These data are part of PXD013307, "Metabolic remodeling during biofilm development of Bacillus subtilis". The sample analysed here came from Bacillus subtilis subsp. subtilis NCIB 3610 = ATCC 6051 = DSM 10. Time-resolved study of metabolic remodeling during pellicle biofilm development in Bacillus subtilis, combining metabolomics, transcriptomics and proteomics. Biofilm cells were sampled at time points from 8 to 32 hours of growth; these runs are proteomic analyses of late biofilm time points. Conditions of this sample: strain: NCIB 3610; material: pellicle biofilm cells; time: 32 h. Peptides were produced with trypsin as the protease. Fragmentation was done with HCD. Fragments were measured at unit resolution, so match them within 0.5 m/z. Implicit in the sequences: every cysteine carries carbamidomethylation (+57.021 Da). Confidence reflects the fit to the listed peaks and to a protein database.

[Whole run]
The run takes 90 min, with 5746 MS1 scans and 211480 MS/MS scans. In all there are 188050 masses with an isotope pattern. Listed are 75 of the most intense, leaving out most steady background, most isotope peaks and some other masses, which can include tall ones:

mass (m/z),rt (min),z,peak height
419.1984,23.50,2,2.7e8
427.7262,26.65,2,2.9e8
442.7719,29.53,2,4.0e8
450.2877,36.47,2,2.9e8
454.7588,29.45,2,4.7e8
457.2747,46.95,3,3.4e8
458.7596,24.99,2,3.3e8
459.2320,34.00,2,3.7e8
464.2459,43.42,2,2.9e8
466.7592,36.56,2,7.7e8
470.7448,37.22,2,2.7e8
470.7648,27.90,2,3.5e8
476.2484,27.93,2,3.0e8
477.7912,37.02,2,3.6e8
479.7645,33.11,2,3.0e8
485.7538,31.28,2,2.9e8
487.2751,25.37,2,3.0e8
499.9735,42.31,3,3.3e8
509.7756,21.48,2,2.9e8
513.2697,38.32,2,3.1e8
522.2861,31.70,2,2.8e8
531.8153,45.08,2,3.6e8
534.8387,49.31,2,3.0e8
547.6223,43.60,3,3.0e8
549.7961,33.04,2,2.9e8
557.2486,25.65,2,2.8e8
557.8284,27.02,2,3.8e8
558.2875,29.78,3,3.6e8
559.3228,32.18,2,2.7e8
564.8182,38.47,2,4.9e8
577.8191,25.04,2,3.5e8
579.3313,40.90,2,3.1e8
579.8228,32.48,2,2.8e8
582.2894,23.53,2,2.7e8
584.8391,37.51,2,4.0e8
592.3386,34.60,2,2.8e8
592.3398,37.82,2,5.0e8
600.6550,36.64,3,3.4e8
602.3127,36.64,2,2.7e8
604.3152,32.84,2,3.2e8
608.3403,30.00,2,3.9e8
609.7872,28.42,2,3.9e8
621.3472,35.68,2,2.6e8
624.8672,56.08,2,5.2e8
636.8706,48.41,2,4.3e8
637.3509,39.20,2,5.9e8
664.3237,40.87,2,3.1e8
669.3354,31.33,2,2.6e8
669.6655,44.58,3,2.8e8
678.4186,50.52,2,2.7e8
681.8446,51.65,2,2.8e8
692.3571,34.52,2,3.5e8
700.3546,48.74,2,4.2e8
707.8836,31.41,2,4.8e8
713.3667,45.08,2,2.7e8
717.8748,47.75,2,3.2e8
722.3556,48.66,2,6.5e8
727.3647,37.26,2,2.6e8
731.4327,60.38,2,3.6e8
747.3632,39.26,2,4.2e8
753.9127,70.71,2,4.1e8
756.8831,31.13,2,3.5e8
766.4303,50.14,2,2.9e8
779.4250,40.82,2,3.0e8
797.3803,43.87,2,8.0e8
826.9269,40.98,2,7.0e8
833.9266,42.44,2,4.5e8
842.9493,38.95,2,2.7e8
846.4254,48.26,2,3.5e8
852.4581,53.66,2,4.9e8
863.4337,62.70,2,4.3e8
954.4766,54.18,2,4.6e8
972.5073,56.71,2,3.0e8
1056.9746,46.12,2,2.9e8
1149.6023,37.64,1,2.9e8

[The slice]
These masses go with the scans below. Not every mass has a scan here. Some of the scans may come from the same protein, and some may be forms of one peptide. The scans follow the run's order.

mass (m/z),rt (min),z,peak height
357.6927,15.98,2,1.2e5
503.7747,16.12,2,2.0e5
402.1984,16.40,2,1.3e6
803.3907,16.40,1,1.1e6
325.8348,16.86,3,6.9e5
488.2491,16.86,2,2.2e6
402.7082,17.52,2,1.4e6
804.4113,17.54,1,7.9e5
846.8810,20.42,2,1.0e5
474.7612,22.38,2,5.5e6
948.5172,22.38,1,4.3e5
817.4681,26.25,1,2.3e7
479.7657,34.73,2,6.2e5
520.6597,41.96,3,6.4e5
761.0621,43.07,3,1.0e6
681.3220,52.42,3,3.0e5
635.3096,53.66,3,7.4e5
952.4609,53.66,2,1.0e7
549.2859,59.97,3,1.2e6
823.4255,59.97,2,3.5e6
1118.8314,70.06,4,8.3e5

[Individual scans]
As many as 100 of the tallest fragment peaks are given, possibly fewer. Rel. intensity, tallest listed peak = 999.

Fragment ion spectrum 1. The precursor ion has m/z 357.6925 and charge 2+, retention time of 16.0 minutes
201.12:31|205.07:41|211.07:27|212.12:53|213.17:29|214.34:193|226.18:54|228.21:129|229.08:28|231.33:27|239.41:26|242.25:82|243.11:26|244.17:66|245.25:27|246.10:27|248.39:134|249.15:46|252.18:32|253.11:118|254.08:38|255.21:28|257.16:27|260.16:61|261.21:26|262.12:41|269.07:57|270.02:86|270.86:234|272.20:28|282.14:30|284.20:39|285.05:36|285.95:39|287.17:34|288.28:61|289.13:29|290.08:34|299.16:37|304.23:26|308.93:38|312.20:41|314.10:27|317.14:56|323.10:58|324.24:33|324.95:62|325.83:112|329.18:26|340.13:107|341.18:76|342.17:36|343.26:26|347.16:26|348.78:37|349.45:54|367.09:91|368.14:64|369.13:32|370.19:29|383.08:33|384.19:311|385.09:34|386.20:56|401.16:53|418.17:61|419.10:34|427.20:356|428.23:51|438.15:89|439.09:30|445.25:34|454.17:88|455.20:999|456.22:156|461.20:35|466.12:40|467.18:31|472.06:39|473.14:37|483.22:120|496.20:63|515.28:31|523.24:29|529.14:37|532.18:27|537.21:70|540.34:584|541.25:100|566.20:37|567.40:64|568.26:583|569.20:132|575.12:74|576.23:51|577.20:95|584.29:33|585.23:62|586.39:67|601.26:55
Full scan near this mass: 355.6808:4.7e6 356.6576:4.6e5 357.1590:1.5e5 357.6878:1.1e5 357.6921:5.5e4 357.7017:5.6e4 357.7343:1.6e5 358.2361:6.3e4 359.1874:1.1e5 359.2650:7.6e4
Ranked matches: unidentified

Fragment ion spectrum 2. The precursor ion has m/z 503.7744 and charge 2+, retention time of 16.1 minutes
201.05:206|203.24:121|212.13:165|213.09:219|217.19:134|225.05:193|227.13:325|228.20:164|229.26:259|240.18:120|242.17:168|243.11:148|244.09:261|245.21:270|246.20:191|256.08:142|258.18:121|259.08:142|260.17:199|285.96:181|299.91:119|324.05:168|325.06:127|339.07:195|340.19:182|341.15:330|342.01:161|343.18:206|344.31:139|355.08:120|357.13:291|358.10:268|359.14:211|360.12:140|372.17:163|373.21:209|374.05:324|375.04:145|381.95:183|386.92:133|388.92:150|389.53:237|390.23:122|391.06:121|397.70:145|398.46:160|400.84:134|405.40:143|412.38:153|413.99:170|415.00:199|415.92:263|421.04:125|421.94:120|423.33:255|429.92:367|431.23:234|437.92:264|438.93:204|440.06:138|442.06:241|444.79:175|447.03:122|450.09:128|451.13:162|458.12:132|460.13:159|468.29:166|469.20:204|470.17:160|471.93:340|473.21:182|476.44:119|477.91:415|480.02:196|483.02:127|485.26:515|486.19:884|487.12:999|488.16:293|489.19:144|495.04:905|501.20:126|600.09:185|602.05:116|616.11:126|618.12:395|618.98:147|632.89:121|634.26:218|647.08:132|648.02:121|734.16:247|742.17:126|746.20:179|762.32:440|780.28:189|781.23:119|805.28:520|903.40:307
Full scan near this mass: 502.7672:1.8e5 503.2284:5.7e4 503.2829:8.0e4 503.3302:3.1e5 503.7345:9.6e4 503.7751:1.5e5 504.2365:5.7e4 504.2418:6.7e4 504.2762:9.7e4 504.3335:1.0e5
Ranked matches:
* MEKMNLLK - fairly high
Explained peaks: y(2) (260.17), b(3)-NH3 (372.17), y(3) (373.21), y(6)^2 or b(6)^2 (374.05), y(4) (487.12), y(4) iso1 (488.16), precursor-H2O^2 (495.04), y(5) (618.12), y(5) iso1 (618.98), b(5) (634.26)

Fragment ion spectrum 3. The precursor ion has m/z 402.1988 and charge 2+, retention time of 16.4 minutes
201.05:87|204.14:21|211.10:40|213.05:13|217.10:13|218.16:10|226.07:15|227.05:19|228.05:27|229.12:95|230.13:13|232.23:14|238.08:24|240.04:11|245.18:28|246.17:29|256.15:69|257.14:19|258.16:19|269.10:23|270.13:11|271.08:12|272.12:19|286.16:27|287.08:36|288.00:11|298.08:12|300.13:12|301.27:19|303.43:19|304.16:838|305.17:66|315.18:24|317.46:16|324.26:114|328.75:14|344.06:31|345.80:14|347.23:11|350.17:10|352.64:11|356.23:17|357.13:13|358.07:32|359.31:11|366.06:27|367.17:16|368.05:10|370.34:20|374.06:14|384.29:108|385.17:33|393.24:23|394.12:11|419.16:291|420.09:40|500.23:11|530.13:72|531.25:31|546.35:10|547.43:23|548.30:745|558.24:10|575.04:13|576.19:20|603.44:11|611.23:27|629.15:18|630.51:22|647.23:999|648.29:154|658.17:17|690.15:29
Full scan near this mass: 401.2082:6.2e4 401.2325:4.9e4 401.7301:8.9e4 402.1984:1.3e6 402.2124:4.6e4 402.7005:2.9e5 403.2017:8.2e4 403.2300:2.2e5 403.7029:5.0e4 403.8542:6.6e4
Ranked matches:
* GVVEDER - high
Explained peaks: b(3)-H2O (238.08), b(3) (256.15), y(2)-H2O (286.16), y(2)-NH3 (287.08), y(2) (304.16), y(5)^2 (324.26), b(4) (385.17), precursor-H2O^2 (393.24), y(3) (419.16), y(3) iso1 (420.09), y(4)-H2O (530.13), y(4) (548.30), b(6)-H2O (611.23), y(5) (647.23), y(5) iso1 (648.29)

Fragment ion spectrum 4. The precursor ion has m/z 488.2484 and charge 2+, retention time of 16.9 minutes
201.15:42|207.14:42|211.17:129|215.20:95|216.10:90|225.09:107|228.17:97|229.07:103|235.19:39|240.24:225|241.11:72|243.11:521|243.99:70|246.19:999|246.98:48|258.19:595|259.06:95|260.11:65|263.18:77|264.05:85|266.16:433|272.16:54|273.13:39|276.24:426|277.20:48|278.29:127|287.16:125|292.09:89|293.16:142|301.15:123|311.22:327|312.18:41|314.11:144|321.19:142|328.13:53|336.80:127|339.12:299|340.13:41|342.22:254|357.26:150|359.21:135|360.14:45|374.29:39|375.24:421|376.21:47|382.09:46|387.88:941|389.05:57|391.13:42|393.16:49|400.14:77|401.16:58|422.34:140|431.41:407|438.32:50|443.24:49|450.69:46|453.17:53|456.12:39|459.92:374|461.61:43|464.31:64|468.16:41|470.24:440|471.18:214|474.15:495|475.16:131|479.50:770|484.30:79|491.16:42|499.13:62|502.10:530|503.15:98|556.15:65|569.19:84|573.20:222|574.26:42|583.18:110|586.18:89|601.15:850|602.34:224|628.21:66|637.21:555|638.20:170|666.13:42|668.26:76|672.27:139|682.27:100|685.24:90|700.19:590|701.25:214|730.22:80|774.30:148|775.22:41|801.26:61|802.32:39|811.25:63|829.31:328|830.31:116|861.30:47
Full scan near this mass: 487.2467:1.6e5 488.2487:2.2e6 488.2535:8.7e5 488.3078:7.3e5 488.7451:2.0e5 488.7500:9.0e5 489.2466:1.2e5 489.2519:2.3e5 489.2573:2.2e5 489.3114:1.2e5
Ranked matches:
* GGSHYVVEK - high
Explained peaks: y(2) (276.24), b(4) (339.12), y(3) (375.24), y(3) iso1 (376.21), y(6)^2 (387.88), y(7)^2 (431.41), y(4)-H2O (456.12), y(8)^2 (459.92), y(4) (474.15), y(4) iso1 (475.16), precursor-H2O^2 (479.50), b(5) (502.10), b(5) iso1 (503.15), b(6)-H2O (583.18), b(6) (601.15), b(6) iso1 (602.34), y(5) (637.21), y(5) iso1 (638.20), b(7)-H2O (682.27), b(7) (700.19), b(7) iso1 (701.25), y(6) (774.30), y(6) iso1 (775.22), b(8)-H2O (811.25), b(8) (829.31), b(8) iso1 (830.31), y(7) (861.30)

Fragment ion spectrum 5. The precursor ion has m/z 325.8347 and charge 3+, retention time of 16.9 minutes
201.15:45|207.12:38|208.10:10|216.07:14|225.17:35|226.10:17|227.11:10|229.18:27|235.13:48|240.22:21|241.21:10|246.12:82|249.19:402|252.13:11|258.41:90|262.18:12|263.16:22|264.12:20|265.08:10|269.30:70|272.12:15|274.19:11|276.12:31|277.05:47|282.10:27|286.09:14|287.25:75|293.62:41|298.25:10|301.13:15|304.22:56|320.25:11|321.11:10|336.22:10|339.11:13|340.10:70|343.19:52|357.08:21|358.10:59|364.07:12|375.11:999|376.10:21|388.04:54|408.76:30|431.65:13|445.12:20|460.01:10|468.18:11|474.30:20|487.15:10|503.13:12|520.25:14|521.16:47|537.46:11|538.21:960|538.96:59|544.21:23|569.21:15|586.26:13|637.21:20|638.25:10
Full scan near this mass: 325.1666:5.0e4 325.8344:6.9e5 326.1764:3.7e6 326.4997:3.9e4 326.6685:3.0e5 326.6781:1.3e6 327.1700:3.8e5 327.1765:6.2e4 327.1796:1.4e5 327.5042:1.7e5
Ranked matches:
* GGSHYVVEK - high
Explained peaks: y(2) (276.12), y(3) (375.11), y(3) iso1 (376.10)

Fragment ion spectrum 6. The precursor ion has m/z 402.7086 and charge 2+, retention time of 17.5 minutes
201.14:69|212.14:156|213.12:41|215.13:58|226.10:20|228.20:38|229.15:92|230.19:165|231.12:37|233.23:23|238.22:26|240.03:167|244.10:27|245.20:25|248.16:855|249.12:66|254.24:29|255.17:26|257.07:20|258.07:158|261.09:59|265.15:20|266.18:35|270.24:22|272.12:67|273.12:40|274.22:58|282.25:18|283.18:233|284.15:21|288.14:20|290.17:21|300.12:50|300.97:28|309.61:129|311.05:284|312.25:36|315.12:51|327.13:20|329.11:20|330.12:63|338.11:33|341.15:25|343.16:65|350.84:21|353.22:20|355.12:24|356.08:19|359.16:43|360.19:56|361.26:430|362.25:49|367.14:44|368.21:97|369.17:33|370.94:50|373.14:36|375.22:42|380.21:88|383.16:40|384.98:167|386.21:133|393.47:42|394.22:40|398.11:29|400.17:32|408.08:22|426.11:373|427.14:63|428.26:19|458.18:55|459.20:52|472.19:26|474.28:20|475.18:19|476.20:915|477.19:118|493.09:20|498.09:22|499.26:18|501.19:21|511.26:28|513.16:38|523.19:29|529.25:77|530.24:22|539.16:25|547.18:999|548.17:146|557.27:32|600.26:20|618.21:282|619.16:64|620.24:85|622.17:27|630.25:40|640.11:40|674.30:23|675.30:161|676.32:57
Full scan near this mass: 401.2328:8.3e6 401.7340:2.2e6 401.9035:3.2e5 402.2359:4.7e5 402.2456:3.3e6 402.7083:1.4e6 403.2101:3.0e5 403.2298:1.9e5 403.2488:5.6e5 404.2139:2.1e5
Ranked matches:
* EGAADITK - high
Explained peaks: a(3) or y(2)-H2O (230.19), b(3)-H2O (240.03), y(2) (248.16), b(3) (258.07), y(6)^2 (309.61), b(4)-H2O (311.05), b(4) (329.11), y(3) (361.26), y(3) iso1 (362.25), b(5)-H2O (426.11), b(5)-H2O iso1 (427.14), y(4) (476.20), y(4) iso1 (477.19), y(5) (547.18), y(5) iso1 (548.17), b(6) (557.27), y(6) (618.21), y(6) iso1 (619.16), y(7) (675.30), y(7) iso1 (676.32)

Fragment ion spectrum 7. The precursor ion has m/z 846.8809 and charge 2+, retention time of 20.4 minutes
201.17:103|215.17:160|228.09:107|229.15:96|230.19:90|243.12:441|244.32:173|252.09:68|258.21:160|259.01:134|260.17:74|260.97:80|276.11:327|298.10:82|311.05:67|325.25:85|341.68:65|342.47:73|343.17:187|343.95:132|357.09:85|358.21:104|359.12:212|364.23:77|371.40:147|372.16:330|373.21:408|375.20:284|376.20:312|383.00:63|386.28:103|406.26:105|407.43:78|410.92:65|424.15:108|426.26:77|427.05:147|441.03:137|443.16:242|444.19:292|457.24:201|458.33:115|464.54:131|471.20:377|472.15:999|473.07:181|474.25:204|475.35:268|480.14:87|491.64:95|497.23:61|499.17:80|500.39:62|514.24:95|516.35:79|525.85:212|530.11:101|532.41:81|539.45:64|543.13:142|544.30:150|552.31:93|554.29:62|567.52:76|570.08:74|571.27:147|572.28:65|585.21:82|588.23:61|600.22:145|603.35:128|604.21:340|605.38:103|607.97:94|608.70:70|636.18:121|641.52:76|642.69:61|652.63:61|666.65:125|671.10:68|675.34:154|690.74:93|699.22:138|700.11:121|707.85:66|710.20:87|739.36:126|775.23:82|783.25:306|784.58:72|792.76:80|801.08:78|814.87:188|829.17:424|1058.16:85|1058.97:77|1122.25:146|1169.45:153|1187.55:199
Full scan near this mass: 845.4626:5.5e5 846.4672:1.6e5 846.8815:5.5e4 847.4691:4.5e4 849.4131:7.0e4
Ranked matches:
* TLQVEGM[Oxidation]SCQHCVK - fairly high
Explained peaks: b(2) (215.17), y(2)-H2O (228.09), b(3)-H2O (325.25), b(3) (343.17), y(3) (406.26), b(4)-H2O (424.15), y(4) (543.13), b(5)-NH3 (554.29), b(5) (571.27), b(5) iso1 (572.28), b(7) (775.23)

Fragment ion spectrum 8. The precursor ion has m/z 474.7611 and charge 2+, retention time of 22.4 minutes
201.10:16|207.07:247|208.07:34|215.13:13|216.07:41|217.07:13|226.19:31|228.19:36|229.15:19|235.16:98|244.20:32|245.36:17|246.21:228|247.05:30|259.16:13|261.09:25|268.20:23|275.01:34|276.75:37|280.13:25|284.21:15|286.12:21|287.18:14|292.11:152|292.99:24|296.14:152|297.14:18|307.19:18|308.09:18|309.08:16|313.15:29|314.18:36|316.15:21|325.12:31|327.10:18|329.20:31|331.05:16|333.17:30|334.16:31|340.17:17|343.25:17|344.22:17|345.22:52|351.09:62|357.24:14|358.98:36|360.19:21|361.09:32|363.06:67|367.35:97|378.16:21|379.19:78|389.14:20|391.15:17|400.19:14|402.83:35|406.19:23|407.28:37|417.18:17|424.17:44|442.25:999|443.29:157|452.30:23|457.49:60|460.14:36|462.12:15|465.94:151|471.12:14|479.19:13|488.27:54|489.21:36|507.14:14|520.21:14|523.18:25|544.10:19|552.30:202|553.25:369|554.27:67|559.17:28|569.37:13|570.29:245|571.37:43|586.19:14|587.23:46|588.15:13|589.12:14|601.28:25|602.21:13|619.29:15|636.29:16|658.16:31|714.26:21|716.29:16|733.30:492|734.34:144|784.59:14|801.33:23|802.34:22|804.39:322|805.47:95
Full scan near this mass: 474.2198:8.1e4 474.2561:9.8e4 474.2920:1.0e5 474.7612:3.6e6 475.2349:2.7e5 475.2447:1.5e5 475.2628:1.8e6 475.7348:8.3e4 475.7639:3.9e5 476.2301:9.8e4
Ranked matches:
* GSAYQPVVK - high
Explained peaks: b(3) (216.07), y(2) (246.21), y(3) (345.22), b(4)-H2O (361.09), y(6)^2 (367.35), b(4) (379.19), y(4) (442.25), y(4) iso1 (443.29), precursor-H2O^2 (465.94), y(5)-H2O (552.30), y(5)-NH3 (553.25), y(5)-NH3 iso1 (554.27), y(5) (570.29), y(5) iso1 (571.37), b(6)-NH3 (587.23), b(6)-NH3 iso1 (588.15), y(6) (733.30), y(6) iso1 (734.34), y(7) (804.39), y(7) iso1 (805.47)

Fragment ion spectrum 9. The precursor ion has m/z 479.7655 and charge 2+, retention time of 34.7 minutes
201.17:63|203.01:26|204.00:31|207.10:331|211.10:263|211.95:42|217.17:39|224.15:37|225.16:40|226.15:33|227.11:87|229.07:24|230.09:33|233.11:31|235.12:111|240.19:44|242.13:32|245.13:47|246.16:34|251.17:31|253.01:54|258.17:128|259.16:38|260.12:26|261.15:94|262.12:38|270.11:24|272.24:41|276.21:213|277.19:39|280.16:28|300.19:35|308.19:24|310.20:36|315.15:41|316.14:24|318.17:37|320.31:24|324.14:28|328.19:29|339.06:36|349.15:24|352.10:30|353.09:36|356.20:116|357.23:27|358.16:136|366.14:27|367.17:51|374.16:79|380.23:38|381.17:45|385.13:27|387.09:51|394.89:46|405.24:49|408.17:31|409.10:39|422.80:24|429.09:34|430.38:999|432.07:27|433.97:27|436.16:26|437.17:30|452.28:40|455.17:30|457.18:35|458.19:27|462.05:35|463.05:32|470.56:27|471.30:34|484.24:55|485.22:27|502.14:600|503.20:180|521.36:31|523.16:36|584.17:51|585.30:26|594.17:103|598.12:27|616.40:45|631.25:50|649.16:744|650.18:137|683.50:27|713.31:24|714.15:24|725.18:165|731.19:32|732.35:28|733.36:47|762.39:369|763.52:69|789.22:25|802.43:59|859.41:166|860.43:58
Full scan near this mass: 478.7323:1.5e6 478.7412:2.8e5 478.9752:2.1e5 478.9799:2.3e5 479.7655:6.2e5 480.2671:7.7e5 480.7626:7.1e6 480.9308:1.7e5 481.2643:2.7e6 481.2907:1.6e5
Ranked matches:
* VPIFPEEK - high
Explained peaks: y(2)-H2O (258.17), y(2) (276.21), b(3) (310.20), y(3) (405.24), y(7)^2 (430.38), b(4) (457.18), y(4) (502.14), y(4) iso1 (503.20), y(5) (649.16), y(5) iso1 (650.18), y(6) (762.39), y(6) iso1 (763.52), y(7) (859.41), y(7) iso1 (860.43)

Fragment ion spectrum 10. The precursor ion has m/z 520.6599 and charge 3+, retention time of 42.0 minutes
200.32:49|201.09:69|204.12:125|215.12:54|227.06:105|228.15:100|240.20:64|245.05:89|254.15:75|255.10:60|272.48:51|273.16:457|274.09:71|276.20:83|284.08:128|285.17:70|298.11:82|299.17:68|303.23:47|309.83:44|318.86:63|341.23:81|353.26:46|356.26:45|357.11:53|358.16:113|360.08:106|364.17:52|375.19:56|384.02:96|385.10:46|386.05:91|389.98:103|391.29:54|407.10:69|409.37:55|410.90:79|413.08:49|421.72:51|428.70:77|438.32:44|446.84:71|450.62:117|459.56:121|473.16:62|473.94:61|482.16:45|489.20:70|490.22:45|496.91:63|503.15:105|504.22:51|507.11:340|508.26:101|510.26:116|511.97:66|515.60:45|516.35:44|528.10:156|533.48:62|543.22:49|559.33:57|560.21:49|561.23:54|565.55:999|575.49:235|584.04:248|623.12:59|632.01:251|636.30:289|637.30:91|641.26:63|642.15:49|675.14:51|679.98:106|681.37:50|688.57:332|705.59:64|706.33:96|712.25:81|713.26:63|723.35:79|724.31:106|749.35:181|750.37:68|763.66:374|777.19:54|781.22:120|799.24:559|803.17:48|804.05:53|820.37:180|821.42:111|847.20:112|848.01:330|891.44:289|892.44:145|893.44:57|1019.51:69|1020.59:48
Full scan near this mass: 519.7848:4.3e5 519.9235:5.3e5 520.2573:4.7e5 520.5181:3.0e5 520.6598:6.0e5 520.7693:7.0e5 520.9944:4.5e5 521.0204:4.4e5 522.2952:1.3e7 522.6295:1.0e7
Ranked matches:
* ALLLHLRPVTLEGK - fairly high
Explained peaks: y(2) (204.12), b(7)^3 (273.16), b(3) (298.11), y(10)^3 (384.02), y(8)^2 (450.62), y(12)^3 (459.56), y(9)^2 (507.11), y(10)^2 (575.49), y(11)^2 (632.01), y(12)^2 (688.57)

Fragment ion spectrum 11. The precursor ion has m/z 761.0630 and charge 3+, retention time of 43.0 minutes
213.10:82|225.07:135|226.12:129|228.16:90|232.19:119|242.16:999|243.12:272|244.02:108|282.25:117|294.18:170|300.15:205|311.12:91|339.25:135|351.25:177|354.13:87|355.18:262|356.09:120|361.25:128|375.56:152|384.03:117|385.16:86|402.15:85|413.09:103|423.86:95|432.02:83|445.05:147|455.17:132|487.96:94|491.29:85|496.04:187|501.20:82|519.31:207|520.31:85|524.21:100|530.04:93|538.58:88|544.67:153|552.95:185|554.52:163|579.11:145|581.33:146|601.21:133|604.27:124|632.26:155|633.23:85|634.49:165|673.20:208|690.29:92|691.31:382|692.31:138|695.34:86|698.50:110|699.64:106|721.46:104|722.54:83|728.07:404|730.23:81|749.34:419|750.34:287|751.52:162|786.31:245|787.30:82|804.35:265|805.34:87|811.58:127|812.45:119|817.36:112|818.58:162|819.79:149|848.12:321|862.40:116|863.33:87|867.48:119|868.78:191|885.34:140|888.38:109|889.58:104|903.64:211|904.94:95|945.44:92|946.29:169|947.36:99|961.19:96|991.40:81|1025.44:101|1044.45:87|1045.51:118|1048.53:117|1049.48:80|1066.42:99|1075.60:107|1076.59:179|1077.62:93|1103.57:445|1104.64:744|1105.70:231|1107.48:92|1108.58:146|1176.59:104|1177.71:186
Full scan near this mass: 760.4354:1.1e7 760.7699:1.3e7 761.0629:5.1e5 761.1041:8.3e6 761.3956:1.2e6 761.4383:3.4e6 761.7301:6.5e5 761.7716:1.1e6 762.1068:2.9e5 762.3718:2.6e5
Ranked matches:
* AVETSVGELDGVSAVHVNLEAGK - very low
Explained peaks: b(3) (300.15), b(11)^2 (530.04), y(7) (730.23), y(17)^2 (848.12), y(8) (867.48)

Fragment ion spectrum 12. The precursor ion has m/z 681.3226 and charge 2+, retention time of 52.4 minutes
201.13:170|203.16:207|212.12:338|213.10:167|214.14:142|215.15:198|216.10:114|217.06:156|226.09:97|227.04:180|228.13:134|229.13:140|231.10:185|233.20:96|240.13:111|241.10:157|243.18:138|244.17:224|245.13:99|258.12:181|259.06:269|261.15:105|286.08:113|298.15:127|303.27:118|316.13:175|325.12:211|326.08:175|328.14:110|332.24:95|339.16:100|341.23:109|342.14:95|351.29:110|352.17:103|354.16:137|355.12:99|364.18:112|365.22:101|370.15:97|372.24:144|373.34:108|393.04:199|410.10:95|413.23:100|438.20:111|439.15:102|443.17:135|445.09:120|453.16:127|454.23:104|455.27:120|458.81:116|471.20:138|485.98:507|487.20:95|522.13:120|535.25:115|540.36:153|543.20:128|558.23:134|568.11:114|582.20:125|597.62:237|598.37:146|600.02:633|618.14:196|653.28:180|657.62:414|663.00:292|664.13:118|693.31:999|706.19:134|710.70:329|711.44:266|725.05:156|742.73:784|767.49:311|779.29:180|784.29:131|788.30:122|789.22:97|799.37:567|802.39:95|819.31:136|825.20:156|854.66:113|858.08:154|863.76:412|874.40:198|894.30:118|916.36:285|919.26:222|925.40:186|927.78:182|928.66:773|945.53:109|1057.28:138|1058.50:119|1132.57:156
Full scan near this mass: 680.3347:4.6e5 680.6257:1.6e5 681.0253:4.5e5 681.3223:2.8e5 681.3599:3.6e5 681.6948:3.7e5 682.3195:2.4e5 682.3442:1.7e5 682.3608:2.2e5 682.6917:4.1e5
Ranked matches: unidentified

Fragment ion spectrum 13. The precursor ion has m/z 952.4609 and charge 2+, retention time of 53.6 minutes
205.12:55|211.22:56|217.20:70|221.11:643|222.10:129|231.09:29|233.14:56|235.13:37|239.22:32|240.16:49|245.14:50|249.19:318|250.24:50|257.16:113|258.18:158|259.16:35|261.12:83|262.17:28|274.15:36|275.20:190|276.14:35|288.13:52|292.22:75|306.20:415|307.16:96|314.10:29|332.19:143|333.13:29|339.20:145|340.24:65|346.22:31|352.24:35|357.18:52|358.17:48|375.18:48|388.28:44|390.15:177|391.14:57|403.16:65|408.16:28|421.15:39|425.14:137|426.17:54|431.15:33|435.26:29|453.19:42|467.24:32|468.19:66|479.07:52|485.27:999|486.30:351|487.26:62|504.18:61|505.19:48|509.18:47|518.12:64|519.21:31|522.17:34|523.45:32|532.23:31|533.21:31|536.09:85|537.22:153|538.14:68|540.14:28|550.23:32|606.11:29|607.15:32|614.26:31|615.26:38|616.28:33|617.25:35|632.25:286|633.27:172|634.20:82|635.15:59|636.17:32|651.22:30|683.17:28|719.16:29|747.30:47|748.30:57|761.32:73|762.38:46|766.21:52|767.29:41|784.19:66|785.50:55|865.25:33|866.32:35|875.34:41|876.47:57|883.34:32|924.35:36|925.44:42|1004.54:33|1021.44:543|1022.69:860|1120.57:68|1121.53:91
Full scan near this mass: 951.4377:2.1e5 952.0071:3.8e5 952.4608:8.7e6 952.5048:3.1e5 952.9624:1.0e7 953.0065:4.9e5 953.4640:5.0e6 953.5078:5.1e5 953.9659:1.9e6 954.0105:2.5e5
Ranked matches:
* TFGFSEDVPYEFPIQK - high
Explained peaks: a(2) (221.11), b(2)-H2O (231.09), b(2) (249.19), y(2)-H2O (257.16), y(2)-NH3 (258.18), y(2) (275.20), b(3)-H2O (288.13), b(3) (306.20), y(3) (388.28), a(4) (425.14), b(4)-H2O (435.26), b(4) (453.19), y(4)-H2O (467.24), y(4) (485.27), y(4) iso1 (486.30), b(5)-H2O (522.17), b(5) (540.14), y(5) (632.25), b(6)-H2O (651.22), y(6) (761.32), y(6) iso1 (762.38), b(7)-H2O (766.21), b(7) (784.19), b(8)-H2O (865.25), b(8) (883.34), y(7) (924.35), y(8) (1021.44), y(9) (1120.57)

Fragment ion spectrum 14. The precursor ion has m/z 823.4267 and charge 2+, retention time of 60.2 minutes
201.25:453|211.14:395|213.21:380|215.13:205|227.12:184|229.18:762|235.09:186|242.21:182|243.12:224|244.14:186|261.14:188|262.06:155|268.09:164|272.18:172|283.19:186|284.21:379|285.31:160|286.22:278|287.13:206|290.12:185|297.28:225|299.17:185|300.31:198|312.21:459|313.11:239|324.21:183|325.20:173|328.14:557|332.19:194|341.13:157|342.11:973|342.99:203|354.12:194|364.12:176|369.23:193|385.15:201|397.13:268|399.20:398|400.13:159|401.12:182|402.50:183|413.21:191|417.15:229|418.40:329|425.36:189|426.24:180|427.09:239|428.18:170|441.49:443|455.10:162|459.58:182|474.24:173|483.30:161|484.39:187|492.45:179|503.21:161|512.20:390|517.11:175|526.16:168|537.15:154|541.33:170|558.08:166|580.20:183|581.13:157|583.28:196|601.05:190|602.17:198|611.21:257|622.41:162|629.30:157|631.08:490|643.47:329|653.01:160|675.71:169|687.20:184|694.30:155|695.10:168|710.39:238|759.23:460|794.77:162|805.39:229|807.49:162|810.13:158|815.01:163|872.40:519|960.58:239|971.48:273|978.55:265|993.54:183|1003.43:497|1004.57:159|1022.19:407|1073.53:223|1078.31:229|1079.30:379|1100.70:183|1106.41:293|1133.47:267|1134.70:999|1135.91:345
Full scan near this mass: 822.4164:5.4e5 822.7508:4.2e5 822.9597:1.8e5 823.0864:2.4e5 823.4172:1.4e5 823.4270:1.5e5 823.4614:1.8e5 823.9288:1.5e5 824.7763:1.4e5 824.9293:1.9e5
Ranked matches:
* DLLVAMMIQNVQDR - high
Explained peaks: a(2) (201.25), b(2)-H2O (211.14), b(2) (229.18), y(2) (290.12), b(3)-H2O (324.21), b(3) (342.11), a(4) (413.21), y(3) (418.40), b(5) (512.20), y(4) (517.11), y(5) (631.08), b(6) (643.47), y(11)^2 (653.01), y(6) (759.23), y(7) (872.40), y(8) (1003.43), y(8) iso1 (1004.57), y(9) (1134.70)

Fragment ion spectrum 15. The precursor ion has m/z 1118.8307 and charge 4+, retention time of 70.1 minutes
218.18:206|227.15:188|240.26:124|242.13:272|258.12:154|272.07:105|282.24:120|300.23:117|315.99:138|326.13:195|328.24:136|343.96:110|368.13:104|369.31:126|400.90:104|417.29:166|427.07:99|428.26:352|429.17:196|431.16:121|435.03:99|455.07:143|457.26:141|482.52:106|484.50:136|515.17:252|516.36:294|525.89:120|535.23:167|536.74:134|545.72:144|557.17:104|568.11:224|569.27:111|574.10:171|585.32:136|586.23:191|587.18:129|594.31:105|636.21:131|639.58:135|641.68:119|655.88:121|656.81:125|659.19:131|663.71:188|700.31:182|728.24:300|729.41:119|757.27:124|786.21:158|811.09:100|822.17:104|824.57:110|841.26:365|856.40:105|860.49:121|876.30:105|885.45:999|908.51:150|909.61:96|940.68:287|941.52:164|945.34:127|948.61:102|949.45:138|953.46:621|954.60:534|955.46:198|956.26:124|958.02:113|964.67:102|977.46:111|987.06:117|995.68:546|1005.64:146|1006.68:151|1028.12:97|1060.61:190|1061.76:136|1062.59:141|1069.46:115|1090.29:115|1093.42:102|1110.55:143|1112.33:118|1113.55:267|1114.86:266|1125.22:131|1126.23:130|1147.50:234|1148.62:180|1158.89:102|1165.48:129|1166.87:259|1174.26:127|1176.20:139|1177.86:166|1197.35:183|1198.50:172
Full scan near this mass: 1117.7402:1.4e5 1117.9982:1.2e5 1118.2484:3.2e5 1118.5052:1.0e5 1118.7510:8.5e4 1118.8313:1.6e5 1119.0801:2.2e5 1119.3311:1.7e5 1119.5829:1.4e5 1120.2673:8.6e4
Ranked matches: unassigned

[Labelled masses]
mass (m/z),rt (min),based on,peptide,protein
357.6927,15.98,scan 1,unknown,-
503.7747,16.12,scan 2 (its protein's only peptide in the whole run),MEKMNLLK,yoqG (rests on one peptide)
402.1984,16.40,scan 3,GVVEDER,pbpC
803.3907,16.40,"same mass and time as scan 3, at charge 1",GVVEDER,pbpC
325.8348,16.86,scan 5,GGSHYVVEK,pbpC
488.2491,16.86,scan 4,GGSHYVVEK,pbpC
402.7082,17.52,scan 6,EGAADITK,pbpC
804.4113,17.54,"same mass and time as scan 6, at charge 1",EGAADITK,pbpC
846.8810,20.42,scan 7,TLQVEGM[Oxidation]SCQHCVK,copZ
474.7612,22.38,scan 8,GSAYQPVVK,pbpC
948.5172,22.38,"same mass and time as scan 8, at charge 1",GSAYQPVVK,pbpC
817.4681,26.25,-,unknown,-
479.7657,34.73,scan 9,VPIFPEEK,liaS
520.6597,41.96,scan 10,ALLLHLRPVTLEGK,liaS
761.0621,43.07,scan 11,AVETSVGELDGVSAVHVNLEAGK (only a guess),"copZ, if the peptide is right"
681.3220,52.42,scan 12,unknown,-
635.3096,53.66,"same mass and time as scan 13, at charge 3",TFGFSEDVPYEFPIQK,pbpC
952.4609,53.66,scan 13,TFGFSEDVPYEFPIQK,pbpC
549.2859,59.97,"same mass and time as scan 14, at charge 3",DLLVAMMIQNVQDR,pbpC
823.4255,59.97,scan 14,DLLVAMMIQNVQDR,pbpC
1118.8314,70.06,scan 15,unknown,-

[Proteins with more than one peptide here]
- Scans 3, 4, 5, 6, 8, 13 and 14: 6 peptides of Penicillin-binding protein 3 (pbpC, P42971). These scans cover residues 492-507, 575-582, 586-601 and 638-660 of its 668 residues.
- Scans 9 and 10: 2 peptides of Sensor histidine kinase LiaS (liaS, O32198). These scans cover residues 207-220 and 342-349 of its 360 residues.